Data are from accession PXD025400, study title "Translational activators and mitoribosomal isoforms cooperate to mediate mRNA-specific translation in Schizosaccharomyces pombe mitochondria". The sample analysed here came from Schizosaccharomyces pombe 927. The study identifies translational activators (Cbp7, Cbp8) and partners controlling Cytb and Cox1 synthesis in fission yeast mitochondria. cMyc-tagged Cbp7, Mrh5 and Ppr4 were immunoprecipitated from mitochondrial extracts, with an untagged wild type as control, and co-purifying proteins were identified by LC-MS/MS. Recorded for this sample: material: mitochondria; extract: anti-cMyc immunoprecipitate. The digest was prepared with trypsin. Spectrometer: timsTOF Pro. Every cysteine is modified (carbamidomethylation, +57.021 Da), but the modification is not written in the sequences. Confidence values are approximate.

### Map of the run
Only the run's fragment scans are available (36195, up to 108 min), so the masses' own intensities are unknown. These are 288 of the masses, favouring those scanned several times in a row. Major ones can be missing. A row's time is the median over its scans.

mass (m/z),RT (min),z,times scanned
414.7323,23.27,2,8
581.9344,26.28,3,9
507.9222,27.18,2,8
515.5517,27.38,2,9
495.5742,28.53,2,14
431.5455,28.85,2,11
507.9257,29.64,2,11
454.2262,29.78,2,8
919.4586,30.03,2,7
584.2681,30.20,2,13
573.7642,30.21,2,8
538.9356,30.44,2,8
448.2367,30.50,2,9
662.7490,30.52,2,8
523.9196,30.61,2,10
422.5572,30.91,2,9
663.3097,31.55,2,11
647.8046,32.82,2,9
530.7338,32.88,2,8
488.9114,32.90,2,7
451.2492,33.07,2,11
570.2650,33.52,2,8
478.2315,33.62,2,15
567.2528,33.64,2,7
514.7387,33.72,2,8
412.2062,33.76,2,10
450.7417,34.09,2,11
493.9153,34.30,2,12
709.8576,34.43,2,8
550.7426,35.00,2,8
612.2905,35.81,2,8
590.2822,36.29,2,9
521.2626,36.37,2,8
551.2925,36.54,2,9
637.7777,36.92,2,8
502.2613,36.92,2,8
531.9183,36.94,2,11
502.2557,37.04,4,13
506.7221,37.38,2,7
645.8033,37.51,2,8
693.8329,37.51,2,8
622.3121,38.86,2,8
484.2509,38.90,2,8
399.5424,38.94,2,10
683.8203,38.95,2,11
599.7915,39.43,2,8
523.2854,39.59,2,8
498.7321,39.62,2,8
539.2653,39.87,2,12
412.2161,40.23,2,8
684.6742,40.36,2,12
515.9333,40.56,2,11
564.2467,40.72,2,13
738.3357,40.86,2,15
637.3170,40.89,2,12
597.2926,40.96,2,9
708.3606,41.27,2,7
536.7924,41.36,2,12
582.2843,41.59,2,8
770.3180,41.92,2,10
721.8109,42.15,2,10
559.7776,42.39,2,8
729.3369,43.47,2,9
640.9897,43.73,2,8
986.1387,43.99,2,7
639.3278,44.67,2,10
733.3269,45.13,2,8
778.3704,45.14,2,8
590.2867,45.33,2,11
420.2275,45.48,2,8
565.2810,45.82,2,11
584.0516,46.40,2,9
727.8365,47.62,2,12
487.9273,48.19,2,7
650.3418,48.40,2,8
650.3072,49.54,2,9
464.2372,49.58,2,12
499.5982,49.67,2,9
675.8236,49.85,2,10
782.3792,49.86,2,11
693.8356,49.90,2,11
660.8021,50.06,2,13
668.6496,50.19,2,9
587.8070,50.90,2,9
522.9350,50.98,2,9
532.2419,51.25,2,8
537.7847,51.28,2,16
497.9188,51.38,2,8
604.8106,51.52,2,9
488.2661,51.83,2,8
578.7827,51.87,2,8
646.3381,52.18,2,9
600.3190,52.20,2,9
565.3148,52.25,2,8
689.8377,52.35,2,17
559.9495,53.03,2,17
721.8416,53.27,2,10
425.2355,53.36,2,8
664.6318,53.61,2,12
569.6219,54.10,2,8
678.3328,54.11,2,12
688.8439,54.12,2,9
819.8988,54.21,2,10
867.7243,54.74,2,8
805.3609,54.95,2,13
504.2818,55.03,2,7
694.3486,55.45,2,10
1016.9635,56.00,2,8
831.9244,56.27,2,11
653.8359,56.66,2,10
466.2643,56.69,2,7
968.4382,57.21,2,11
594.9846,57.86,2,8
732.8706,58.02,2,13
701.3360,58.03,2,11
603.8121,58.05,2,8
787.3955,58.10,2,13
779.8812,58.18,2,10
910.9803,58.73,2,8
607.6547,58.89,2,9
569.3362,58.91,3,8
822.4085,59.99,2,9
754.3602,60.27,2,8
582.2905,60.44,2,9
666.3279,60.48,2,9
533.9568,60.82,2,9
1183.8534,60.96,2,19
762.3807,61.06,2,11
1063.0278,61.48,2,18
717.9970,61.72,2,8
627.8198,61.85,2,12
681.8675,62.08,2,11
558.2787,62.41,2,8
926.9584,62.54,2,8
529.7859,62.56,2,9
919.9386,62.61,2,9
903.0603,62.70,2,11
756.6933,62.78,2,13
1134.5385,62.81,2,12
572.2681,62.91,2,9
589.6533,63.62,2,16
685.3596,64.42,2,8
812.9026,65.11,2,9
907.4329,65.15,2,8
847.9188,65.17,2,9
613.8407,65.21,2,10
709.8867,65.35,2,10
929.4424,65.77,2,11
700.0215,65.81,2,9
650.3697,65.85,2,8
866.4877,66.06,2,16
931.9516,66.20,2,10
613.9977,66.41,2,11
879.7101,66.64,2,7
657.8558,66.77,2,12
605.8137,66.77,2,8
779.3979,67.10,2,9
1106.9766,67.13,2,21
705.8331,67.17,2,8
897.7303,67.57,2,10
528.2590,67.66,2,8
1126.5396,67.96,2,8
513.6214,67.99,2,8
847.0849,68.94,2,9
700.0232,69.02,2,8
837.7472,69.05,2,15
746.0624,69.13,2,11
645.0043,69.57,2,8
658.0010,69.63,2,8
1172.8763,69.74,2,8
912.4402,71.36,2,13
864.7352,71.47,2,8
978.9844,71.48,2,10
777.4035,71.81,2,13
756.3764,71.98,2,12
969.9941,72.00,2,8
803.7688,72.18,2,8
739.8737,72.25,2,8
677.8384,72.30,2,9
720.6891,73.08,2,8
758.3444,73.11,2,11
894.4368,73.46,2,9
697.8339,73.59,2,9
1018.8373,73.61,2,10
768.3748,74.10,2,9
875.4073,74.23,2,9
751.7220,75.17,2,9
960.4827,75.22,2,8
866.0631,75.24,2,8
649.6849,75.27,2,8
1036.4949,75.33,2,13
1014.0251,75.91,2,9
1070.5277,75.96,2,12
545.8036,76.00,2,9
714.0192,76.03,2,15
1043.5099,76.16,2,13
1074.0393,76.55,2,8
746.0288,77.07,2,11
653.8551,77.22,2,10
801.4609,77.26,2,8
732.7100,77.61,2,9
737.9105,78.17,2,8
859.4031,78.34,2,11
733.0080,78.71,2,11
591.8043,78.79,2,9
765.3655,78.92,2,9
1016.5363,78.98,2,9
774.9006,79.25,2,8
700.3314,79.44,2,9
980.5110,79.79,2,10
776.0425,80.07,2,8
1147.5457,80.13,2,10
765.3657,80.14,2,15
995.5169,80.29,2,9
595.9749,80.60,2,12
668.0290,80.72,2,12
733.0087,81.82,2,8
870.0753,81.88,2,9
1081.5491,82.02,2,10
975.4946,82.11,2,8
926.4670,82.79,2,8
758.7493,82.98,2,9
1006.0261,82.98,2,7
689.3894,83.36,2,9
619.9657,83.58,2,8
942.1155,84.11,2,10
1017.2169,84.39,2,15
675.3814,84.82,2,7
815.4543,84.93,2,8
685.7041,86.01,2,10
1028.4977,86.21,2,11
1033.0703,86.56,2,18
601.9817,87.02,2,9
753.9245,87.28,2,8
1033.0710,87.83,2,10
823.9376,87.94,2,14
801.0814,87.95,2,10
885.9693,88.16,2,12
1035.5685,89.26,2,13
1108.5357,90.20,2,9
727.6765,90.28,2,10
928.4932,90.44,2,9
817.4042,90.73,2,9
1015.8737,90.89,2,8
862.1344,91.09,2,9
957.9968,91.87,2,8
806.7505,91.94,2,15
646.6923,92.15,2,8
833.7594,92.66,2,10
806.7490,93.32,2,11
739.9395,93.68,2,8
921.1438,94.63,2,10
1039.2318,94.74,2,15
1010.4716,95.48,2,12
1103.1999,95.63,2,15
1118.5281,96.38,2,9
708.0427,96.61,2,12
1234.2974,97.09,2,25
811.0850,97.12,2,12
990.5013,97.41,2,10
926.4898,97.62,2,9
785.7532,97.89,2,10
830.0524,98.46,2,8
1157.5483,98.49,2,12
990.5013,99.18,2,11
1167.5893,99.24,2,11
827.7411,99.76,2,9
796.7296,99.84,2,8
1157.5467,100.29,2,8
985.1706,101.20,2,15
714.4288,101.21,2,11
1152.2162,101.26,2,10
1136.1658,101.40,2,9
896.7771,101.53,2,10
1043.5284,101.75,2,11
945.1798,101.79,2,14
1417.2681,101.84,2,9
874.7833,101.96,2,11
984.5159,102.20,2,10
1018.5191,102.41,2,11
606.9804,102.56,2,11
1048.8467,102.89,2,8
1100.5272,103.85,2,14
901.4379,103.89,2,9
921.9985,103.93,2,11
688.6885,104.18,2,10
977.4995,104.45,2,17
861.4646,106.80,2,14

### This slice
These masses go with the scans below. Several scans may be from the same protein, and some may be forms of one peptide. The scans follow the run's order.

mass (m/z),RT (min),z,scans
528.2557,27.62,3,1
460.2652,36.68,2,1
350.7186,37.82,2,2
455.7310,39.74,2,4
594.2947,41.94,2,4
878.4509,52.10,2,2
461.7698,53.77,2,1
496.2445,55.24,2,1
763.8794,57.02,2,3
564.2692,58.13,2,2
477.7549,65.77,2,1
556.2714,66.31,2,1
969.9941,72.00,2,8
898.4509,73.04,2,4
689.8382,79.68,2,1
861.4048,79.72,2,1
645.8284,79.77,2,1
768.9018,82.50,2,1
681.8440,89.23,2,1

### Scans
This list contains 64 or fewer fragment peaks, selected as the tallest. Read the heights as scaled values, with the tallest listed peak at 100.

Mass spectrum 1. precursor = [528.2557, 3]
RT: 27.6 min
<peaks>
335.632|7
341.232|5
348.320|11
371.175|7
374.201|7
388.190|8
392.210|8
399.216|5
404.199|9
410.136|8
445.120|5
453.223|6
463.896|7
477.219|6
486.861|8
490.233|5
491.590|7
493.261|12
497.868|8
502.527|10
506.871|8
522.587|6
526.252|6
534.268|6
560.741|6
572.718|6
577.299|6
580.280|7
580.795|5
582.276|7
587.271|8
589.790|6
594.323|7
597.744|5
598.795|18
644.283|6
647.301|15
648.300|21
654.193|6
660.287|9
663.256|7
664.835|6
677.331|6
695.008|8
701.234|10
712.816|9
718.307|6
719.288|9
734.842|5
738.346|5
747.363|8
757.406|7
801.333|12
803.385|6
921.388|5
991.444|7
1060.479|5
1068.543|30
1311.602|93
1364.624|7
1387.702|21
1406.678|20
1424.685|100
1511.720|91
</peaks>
Top candidate: ASLDESRETTTASSK, probability 99%
Annotation: 371.175 b7-H2O++, 374.201 y4-H2O, 392.210 y4, 493.261 y5, 522.587 prec-NH3+++, 534.268 y10++, 587.271 b11-H2O++, 589.790 y11-H2O++, 598.795 y11++, 647.301 y12-H2O++, 747.363 y14-H2O++, 1311.602 y12, 1406.678 y13-H2O, 1424.685 y13, 1511.720 y14

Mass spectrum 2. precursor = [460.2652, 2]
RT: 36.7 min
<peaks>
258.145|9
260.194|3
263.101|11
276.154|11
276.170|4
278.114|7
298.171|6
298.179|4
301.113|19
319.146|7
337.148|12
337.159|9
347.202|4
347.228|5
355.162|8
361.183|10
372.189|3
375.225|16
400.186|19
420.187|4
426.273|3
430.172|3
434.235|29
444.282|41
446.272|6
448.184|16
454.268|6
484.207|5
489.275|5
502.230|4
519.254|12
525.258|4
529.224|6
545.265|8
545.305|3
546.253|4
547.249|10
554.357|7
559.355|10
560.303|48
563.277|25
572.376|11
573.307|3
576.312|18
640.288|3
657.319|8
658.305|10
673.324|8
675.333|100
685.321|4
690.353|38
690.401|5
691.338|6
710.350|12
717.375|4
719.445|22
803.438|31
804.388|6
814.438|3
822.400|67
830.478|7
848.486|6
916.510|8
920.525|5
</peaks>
Top candidate: AEFKPSLK, probability 90%
Annotation: 260.194 y2, 347.228 y3, 426.273 y4-H2O, 444.282 y4, 545.305 a5, 572.376 y5, 573.307 b5, 719.445 y6, 830.478 y7-H2O, 848.486 y7
Apparently also in the isolation window: VFDGQVEK, 2+, precursor 461.24. Ions: 276.154 y2, 375.225 y3, 547.249 b5, 560.303 y5, 675.333 y6, 822.400 y7

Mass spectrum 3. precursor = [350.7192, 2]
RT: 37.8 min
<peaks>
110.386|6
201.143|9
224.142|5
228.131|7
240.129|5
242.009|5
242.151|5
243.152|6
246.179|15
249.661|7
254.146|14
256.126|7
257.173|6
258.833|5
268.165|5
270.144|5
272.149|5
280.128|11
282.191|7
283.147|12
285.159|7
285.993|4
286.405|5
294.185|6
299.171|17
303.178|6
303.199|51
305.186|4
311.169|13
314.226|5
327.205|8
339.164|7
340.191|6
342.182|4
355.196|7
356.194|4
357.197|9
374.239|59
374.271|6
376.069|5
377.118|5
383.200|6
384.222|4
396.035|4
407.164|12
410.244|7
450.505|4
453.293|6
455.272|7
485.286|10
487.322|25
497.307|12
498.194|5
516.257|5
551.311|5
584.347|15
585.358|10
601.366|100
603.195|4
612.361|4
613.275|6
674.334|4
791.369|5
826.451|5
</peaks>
Top candidate: VNIAGVK, probability 99%
Annotation: 242.151 internal-IAG, 246.179 y2, 299.171 internal-NIA, 303.199 y3, 327.205 b3, 356.194 internal-NIAG, 374.239 y4, 487.322 y5, 584.347 y6-NH3, 601.366 y6

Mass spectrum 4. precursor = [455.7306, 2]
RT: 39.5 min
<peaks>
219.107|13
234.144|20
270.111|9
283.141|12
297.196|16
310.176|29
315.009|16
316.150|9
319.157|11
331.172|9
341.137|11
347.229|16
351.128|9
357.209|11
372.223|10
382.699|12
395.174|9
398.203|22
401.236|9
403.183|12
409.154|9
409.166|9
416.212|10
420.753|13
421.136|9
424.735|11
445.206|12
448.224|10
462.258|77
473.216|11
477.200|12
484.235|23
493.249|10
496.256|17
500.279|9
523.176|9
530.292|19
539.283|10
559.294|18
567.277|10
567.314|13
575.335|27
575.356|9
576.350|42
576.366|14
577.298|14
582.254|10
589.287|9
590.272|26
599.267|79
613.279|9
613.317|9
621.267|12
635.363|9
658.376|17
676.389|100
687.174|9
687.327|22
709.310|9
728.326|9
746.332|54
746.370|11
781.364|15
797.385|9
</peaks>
Top candidate: SM(+15.99)TIDLSK, probability 99%
Annotation: 234.144 y2, 316.150 internal-DLS, 347.229 y3, 462.258 y4, 477.200 internal-M(+15.99)TID, 575.335 y5, 613.317 b6-CH4SO, 658.376 y6-H2O, 676.389 y6, 746.332 b7-H2O

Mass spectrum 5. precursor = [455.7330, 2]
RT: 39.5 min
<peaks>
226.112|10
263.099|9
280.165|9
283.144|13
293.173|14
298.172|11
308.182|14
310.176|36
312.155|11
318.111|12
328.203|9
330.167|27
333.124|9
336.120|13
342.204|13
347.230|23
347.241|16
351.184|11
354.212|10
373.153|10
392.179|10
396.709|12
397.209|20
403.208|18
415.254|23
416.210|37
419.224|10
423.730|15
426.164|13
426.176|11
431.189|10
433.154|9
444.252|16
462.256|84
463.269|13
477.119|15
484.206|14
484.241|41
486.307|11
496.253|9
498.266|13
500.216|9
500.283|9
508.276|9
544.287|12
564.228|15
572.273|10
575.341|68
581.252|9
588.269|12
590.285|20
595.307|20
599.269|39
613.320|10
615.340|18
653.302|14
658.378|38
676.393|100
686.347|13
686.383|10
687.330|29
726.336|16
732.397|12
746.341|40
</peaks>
Same precursor as scan 4 and at about the same time. The peaks in common include that scan's y3, y4, y5 and y6.
Top candidate: SM(+15.99)TIDLSK, probability 99%
Annotation: 312.155 internal-TID-H2O, 318.111 b3-H2O, 330.167 internal-TID, 336.120 b3, 342.204 internal-IDL, 347.230 y3, 403.208 y7-H2O++, 423.730 prec-CH4SO++, 431.189 b4-H2O, 444.252 y4-H2O, 462.256 y4, 564.228 b5, 575.341 y5, 613.320 b6-CH4SO, 658.378 y6-H2O, 676.393 y6, 746.341 b7-H2O
Apparently also in the isolation window: YFDSSYK, 2+, precursor 455.20. Ions: 310.176 y2, 397.209 y3, 426.164 b3, 484.241 y4, 599.269 y5

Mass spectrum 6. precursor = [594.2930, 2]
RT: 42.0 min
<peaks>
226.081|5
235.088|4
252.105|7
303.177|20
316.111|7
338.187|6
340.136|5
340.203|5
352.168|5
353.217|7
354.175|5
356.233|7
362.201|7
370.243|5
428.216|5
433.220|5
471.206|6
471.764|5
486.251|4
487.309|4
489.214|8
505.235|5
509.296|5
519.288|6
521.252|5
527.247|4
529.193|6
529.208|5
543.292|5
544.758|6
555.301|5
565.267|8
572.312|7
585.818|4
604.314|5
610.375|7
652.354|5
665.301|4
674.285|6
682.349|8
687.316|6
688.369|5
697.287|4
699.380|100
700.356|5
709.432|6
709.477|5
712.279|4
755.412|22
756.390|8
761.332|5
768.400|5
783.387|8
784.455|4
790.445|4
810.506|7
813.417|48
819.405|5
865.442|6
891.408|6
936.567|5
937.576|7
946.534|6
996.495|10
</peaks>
Top candidate: DMKNPLADQR, probability 90%
Annotation: 303.177 y2, 428.216 internal-LADQ, 471.206 b4-H2O, 489.214 b4, 682.349 y6-NH3, 699.380 y6, 813.417 y7

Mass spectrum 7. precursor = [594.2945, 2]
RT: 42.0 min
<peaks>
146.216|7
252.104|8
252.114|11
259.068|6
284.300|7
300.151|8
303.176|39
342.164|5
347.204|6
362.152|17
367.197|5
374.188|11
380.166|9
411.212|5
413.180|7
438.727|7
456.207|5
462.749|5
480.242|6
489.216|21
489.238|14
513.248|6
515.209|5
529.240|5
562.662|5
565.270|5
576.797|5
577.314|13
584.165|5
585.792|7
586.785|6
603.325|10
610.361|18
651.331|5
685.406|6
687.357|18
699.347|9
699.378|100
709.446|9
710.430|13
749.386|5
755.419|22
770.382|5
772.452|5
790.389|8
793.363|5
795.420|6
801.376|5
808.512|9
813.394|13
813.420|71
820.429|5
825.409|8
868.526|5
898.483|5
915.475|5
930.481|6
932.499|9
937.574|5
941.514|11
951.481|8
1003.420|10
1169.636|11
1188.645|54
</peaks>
The same precursor as scan 6 and at about the same time. Shared peaks include scan 6's b4, y2, y6 and y7.
Top candidate: DMKNPLADQR, probability 99%
Annotation: 303.176 y2, 462.749 y8-NH3++, 489.216 b4, 489.238 y4, 699.347 b6, 699.378 y6, 770.382 b7, 813.420 y7, 941.514 y8

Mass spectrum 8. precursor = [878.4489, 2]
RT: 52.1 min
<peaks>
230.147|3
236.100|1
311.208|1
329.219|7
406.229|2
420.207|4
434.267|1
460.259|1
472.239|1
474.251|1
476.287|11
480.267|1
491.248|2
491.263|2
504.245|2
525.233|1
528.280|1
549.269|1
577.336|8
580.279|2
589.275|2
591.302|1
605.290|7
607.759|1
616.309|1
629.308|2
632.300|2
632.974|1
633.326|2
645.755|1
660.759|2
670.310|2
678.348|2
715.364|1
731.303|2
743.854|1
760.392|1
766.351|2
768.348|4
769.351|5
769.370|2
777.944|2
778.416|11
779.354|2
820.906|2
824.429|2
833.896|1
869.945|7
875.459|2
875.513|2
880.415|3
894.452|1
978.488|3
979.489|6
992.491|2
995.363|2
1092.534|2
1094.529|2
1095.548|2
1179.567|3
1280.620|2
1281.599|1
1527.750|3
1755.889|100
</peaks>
Top candidate: TKVFTSNPIYNAGSEK, probability 99%
Annotation: 230.147 b2, 311.208 b3-H2O, 329.219 b3, 420.207 y4, 476.287 b4, 491.248 y5, 577.336 b5, 605.290 y6, 616.309 internal-PIYNAG, 632.300 y12-NH3++, 633.326 b11++, 760.392 b7-H2O, 768.348 y7, 778.416 b7, 869.945 prec-NH3++, 875.459 b8, 978.488 y9, 1092.534 y10, 1179.567 y11, 1280.620 y12, 1755.889 prec

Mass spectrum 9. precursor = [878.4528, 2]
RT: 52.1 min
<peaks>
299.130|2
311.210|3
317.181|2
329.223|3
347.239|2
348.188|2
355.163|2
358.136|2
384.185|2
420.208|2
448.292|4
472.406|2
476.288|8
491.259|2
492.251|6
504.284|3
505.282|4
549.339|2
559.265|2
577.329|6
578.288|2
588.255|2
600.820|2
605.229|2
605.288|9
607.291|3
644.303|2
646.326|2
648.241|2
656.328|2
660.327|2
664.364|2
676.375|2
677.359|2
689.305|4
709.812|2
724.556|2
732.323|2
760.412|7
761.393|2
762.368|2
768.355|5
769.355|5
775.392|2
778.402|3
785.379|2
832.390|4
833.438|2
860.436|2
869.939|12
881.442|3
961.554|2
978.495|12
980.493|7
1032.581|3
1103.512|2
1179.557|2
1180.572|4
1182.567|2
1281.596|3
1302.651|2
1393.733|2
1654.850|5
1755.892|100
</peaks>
The same precursor as scan 8 and at about the same time. The peaks in common include that scan's b4, b5, b7, y4, y6, y7, y9 and y11.
Top candidate: TKVFTSNPIYNAGSEK, probability 99%
Annotation: 311.210 b3-H2O, 329.223 b3, 420.208 y4, 448.292 a4, 476.288 b4, 549.339 a5, 577.329 b5, 588.255 y6-NH3, 605.288 y6, 660.327 b12-NH3++, 664.364 b6, 760.412 b7-H2O, 761.393 b7-NH3, 768.355 y7, 769.355 y7 isotope, 778.402 b7, 869.939 prec-NH3++, 881.442 y8, 978.495 y9, 1179.557 y11, 1393.733 b13, 1654.850 y15, 1755.892 prec

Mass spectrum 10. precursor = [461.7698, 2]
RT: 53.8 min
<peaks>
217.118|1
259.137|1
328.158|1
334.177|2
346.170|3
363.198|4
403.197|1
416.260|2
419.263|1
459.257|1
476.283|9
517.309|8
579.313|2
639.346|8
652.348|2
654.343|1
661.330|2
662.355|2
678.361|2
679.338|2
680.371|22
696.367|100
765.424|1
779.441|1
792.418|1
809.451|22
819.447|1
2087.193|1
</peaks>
Top candidate: IIGYLSTR, probability 99%
Annotation: 259.137 y2-NH3, 334.177 internal-IGY, 346.170 y3-NH3, 363.198 y3, 459.257 y4-NH3, 476.283 y4, 639.346 y5, 678.361 y6-H2O, 679.338 y6-NH3, 696.367 y6, 792.418 y7-NH3, 809.451 y7

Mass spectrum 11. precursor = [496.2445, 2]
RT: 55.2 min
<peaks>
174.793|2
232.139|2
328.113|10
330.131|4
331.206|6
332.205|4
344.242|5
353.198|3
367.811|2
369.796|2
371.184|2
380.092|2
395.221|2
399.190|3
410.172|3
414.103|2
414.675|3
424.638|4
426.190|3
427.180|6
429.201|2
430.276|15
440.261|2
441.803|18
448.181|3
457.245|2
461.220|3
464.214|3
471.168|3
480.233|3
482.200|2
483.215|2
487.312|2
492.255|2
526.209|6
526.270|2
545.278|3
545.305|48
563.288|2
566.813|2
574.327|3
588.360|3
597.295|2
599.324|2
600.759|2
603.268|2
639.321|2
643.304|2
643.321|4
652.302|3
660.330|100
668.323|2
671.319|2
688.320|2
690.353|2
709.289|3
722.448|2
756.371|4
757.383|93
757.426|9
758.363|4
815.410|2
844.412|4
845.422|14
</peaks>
Top candidate: FSPDDVVGR, probability 99%
Annotation: 232.139 y2, 328.113 internal-PDD, 330.131 internal-DDV, 331.206 y3, 427.180 internal-PDDV, 430.276 y4, 545.305 y5, 643.304 y6-NH3, 660.330 y6, 757.383 y7, 844.412 y8

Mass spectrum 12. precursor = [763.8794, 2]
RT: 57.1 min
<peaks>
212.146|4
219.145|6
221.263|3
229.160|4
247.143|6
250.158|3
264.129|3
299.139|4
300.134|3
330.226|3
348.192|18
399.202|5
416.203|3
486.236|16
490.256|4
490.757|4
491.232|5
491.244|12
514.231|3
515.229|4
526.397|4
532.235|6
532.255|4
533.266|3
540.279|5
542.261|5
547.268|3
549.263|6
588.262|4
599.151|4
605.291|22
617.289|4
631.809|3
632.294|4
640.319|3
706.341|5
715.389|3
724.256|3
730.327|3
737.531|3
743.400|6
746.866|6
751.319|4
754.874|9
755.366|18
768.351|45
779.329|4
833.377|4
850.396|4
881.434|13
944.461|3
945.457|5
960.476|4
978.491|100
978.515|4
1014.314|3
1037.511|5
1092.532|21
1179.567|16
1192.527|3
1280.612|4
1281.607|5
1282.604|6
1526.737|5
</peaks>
Compared with scan 8, this peptide measures about 229.14 Da lighter. Shared peaks include scan 8's y5, y6, y7, y9, y10, y11 and y12. Moved by the same mass: that scan's b4 to 247.143 (b2 here), b5 to 348.192 (b3 here), b7 to 549.263 (b5 here).
Top candidate: VFTSNPIYNAGSEK, probability 99%
Annotation: 219.145 a2, 247.143 b2, 348.192 b3, 491.244 y5, 532.235 b5-NH3, 549.263 b5, 588.262 y6-NH3, 605.291 y6, 631.809 y12-H2O++, 632.294 y12-NH3++, 751.319 y7-NH3, 754.874 prec-H2O++, 755.366 prec-NH3++, 768.351 y7, 881.434 y8, 960.476 y9-H2O, 978.491 y9, 1092.532 y10, 1179.567 y11, 1280.612 y12, 1281.607 y12 isotope, 1282.604 y12 2nd isotope

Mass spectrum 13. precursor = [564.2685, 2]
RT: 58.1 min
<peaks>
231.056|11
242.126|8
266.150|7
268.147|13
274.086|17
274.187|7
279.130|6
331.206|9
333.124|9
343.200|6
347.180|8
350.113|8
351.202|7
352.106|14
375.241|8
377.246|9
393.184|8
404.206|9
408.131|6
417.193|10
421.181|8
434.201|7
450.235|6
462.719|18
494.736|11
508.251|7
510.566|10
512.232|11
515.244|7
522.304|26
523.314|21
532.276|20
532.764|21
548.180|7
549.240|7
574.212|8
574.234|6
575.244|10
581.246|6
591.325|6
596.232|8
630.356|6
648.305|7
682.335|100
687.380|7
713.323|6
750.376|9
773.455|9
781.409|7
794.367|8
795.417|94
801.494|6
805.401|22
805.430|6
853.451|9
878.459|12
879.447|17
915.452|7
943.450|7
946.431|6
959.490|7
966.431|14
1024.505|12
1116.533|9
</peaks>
Top candidate: NAM(+15.99)LCFTVR, probability 99%
Annotation: 274.187 y2, 333.124 b3, 375.241 y3, 462.719 y7-H2O++, 522.304 y4, 532.276 prec-CH4SO++, 682.335 y5, 795.417 y6, 878.459 y7-CH4SO

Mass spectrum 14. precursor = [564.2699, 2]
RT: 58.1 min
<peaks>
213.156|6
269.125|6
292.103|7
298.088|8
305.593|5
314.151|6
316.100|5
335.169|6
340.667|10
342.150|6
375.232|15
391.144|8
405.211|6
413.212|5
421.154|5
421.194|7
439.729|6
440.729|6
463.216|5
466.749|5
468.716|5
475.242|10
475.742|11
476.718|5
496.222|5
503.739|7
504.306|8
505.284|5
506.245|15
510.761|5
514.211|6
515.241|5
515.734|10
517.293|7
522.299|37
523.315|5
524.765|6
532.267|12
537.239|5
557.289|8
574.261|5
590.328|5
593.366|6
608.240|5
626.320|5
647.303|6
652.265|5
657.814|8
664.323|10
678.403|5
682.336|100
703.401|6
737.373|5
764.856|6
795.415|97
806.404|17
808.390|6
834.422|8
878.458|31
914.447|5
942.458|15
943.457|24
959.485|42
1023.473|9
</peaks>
The same precursor as scan 13 and at about the same time. Recurring here: scan 13's y3, y4, y5 and y6.
Top candidate: NAM(+15.99)LCFTVR, probability 99%
Annotation: 269.125 b3-CH4SO, 316.100 b3-NH3, 375.232 y3, 421.154 internal-M(+15.99)LC, 463.216 y7-NH3++, 505.284 y4-NH3, 522.299 y4, 532.267 prec-CH4SO++, 664.323 y5-H2O, 682.336 y5, 795.415 y6, 942.458 y7

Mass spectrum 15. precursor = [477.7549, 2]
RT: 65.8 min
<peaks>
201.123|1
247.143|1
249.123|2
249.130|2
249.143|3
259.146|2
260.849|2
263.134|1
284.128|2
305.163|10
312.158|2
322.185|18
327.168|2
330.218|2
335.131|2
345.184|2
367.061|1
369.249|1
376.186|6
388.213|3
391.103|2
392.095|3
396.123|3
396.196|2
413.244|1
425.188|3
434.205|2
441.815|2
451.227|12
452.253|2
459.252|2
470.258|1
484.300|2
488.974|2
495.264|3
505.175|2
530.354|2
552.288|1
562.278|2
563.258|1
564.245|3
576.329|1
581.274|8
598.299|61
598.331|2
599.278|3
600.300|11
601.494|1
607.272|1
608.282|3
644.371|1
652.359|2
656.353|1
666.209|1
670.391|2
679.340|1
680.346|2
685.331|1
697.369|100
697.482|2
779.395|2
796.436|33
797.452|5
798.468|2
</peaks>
Top candidate: SAVVFEFR, probability 99%
Annotation: 247.143 internal-VF, 305.163 y2-NH3, 322.185 y2, 376.186 internal-VFE, 434.205 y3-NH3, 451.227 y3, 581.274 y4-NH3, 598.299 y4, 680.346 y5-NH3, 697.369 y5, 796.436 y6

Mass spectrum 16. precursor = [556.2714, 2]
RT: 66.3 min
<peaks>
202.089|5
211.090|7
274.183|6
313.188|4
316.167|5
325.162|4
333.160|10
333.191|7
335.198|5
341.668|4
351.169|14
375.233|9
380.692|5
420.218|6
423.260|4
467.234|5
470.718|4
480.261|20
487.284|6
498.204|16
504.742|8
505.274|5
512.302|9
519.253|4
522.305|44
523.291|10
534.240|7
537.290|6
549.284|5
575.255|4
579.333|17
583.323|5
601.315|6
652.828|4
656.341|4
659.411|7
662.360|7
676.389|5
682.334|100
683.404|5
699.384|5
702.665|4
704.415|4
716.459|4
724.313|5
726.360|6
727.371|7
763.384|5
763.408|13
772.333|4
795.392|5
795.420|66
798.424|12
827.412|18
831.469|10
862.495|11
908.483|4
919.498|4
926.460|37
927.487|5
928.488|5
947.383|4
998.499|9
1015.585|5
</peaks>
Against scan 13, this peptide measures about 15.99 Da lighter. Recurring here: scan 13's y2, y3, y4, y5 and y6.
Top candidate: NAMLCFTVR, probability 99%
Annotation: 274.183 y2, 316.167 internal-AML, 333.160 y5-NH3++, 341.668 y5++, 375.233 y3, 505.274 y4-NH3, 522.305 y4, 682.334 y5, 795.420 y6, 926.460 y7

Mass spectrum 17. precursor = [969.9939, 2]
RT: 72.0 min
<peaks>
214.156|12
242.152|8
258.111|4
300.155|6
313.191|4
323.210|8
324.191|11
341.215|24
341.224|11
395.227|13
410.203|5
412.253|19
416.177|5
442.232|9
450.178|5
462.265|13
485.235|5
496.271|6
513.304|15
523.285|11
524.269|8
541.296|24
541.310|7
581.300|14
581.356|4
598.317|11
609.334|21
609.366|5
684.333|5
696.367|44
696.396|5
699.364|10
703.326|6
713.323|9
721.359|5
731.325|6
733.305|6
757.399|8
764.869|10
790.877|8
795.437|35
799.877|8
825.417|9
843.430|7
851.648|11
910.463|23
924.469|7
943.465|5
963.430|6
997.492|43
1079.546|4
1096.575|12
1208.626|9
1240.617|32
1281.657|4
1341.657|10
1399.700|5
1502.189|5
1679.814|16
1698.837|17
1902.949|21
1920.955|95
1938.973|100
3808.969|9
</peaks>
Top candidate: QIVAEGTGSVSDVSFSSIR, probability 99%
Annotation: 214.156 a2, 242.152 b2, 300.155 internal-VAE, 323.210 b3-H2O, 324.191 b3-NH3, 341.215 b3, 395.227 b4-NH3, 412.253 b4, 462.265 y4, 513.304 a5, 523.285 b5-H2O, 524.269 b5-NH3, 541.296 b5, 581.300 b6-NH3, 598.317 b6, 609.334 y5, 696.367 y6, 699.364 b7, 790.877 y16-H2O++, 795.437 y7, 799.877 y16++, 825.417 b9-H2O, 843.430 b9, 910.463 y8, 924.469 b10-H2O, 997.492 y9, 1079.546 y10-NH3, 1096.575 y10, 1240.617 y12, 1341.657 y13, 1679.814 y17-H2O, 1938.973 prec

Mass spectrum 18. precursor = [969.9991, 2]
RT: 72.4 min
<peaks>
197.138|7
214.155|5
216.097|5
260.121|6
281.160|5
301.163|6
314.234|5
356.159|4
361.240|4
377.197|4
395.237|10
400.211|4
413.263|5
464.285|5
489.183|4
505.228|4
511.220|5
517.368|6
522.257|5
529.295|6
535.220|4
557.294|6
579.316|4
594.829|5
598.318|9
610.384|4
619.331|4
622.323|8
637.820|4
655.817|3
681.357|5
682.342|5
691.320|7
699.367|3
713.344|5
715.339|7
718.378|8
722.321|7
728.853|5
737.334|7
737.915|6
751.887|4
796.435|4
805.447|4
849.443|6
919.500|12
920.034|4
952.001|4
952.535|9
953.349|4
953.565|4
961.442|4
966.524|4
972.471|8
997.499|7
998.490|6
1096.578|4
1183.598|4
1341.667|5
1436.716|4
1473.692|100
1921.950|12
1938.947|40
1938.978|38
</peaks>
The same precursor as scan 17 and at about the same time. Shared peaks include that scan's b6, b7, y9, y10 and y13.
Top candidate: QIVAEGTGSVSDVSFSSIR, probability 90%
Annotation: 214.155 a2, 598.318 b6, 681.357 b7-H2O, 682.342 b7-NH3, 699.367 b7, 997.499 y9, 1096.578 y10, 1183.598 y11, 1341.667 y13, 1938.978 prec

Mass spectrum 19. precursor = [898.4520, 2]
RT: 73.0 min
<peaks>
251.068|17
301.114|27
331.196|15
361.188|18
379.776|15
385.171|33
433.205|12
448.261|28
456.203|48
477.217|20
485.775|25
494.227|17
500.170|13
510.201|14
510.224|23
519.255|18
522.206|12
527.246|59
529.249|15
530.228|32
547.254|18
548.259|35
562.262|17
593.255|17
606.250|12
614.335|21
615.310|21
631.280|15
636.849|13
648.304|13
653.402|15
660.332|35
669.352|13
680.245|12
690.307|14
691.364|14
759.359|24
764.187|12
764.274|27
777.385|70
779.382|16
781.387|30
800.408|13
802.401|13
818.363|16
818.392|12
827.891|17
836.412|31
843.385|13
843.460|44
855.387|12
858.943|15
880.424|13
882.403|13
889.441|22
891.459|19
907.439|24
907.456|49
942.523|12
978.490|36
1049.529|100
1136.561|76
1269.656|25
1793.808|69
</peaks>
Top candidate: FVNDAISAAANEYVSPK, probability 99%
Annotation: 301.114 internal-NDA, 331.196 y3, 361.188 b3, 519.255 a5, 529.249 b5-H2O, 530.228 b5-NH3, 547.254 b5, 660.332 b6, 800.408 b8-H2O, 818.392 b8, 836.412 y7, 889.441 b9, 907.456 y8, 978.490 y9, 1049.529 y10, 1136.561 y11

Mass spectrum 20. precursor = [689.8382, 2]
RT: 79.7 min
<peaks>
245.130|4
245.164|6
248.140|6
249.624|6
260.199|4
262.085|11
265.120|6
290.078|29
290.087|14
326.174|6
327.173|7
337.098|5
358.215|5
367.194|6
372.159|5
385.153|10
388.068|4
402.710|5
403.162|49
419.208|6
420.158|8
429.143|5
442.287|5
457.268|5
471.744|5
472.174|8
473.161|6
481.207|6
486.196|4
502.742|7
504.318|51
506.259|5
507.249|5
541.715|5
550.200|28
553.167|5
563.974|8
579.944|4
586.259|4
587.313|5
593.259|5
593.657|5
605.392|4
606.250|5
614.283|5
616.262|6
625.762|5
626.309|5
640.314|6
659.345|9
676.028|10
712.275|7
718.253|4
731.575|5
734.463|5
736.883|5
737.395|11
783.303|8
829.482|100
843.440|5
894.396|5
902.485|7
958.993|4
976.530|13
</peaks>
Top candidate: CELM(+15.99)PEVPFLK, probability 99%
Annotation: 245.130 internal-PF, 260.199 y2, 262.085 a2, 290.078 b2, 326.174 internal-PEV, 358.215 internal-PFL, 385.153 b3-H2O, 403.162 b3, 504.318 y4, 550.200 b4, 829.482 y7, 976.530 y8

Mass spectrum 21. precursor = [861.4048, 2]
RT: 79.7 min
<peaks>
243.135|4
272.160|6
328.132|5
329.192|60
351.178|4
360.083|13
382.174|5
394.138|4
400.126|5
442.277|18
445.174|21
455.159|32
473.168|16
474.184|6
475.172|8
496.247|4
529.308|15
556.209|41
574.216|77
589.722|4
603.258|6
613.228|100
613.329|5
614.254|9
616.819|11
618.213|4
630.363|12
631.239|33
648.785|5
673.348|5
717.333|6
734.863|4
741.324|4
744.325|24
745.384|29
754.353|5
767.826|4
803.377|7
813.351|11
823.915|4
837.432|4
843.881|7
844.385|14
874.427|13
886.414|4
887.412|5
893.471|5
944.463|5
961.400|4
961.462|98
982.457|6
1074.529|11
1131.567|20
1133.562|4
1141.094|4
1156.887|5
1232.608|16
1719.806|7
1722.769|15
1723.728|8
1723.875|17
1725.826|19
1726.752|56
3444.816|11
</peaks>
Top candidate: CDTLTGISEDTSLPGR, probability 99%
Annotation: 272.160 internal-LTG, 329.192 y3, 442.277 y4, 529.308 y5, 613.329 y6-NH3, 616.819 y12++, 630.363 y6, 673.348 y13++, 745.384 y7, 874.427 y8, 961.462 y9, 1074.529 y10, 1131.567 y11, 1232.608 y12

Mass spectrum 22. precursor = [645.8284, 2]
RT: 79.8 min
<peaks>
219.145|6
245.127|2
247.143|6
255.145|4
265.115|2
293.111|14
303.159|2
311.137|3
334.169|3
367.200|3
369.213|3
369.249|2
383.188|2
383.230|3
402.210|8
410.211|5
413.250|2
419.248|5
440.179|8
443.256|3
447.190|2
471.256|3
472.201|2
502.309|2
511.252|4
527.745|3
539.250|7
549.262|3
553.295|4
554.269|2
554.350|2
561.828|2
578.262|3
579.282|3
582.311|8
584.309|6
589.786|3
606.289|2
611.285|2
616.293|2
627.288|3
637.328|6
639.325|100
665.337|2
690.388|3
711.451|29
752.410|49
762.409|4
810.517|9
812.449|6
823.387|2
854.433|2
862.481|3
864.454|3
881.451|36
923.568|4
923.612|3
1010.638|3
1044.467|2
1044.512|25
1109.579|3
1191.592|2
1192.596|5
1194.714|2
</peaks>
Top candidate: VFYEIGYFPR, probability 99%
Annotation: 219.145 a2, 245.127 internal-FP, 247.143 b2, 255.145 y2-NH3, 293.111 internal-YE, 311.137 internal-FY, 402.210 y3-NH3, 410.211 b3, 419.248 y3, 440.179 internal-FYE, 511.252 a4, 539.250 b4, 582.311 y4, 637.328 prec-NH3++, 639.325 y5, 752.410 y6, 881.451 y7, 1044.512 y8, 1191.592 y9

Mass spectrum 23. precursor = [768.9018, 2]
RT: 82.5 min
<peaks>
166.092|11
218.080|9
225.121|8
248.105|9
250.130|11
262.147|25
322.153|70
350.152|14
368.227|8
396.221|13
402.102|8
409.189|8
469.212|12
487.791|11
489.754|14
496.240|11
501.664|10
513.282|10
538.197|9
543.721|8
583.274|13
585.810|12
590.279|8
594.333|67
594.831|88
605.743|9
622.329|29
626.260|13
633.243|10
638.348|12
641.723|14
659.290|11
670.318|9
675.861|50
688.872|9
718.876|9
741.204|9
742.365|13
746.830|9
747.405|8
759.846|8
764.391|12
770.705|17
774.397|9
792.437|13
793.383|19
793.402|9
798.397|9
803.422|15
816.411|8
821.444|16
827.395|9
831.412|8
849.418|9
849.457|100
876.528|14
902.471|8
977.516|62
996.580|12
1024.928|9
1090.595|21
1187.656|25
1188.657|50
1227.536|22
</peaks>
Top candidate: WYPIQGGIGFGSVR, probability 99%
Annotation: 322.153 a2, 350.152 b2, 396.221 internal-PIQG, 585.810 y12-NH3++, 594.333 y12++, 594.831 y12++ isotope, 622.329 y6, 675.861 y13++, 792.437 y8, 849.457 y9, 977.516 y10, 1090.595 y11, 1187.656 y12

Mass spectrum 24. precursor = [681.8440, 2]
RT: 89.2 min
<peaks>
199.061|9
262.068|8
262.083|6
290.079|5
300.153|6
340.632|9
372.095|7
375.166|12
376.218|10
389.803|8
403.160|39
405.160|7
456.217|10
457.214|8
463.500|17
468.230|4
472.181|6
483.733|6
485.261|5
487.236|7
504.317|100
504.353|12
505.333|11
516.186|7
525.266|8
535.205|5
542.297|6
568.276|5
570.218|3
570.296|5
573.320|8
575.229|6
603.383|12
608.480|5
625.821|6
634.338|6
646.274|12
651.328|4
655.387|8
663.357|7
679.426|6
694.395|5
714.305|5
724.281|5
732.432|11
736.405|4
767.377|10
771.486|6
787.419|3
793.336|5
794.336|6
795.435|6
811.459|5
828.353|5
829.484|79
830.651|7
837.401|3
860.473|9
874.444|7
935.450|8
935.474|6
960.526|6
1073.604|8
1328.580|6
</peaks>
Compared with scan 20, this peptide measures about 15.99 Da lighter. The peaks in common include scan 20's b2, b3, y4 and y7. Moved by the same mass: that scan's y8 to 960.526.
Top candidate: CELMPEVPFLK, probability 99%
Annotation: 262.083 a2, 290.079 b2, 375.166 a3, 403.160 b3, 457.214 internal-MPEV, 504.317 y4, 516.186 b4-H2O, 603.383 y5, 732.432 y6, 811.459 y7-H2O, 829.484 y7, 960.526 y8, 1073.604 y9

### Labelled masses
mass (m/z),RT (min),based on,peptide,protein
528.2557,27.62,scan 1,ASLDESRETTTASSK,mug190
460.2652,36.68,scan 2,AEFKPSLK,mug190
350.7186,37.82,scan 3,VNIAGVK,mug190
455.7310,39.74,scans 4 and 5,SM(+15.99)TIDLSK,mug190
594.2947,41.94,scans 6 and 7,DMKNPLADQR,mug190
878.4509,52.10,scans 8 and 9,TKVFTSNPIYNAGSEK,mug190
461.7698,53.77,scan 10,IIGYLSTR,mug190
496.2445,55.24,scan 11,FSPDDVVGR,mug190
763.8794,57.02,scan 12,VFTSNPIYNAGSEK,mug190
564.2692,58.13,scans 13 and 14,NAM(+15.99)LCFTVR,mug190
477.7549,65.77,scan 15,SAVVFEFR,mug190
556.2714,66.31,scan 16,NAMLCFTVR,mug190
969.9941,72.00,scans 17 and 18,QIVAEGTGSVSDVSFSSIR,mug190
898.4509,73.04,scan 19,FVNDAISAAANEYVSPK,mug190
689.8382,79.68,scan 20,CELM(+15.99)PEVPFLK,mug190
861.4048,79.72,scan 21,CDTLTGISEDTSLPGR,mug190
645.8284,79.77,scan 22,VFYEIGYFPR,mug190
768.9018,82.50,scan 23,WYPIQGGIGFGSVR,mug190
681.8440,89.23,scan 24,CELMPEVPFLK,mug190

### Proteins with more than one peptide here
- Scans 1, 2, 3, 4, 5, 6, 7, 8, 9, 10, 11, 12, 13, 14, 15, 16, 17, 18, 19, 20, 21, 22, 23 and 24: 17 peptides of Meiotically up-regulated gene 190 protein (mug190, Q9USG8). These scans cover residues 385-395, 430-454, 548-556, 575-608, 719-734, 741-749, 780-793, 823-848, 881-888, 945-952 and 994-1018 of its 1188 residues.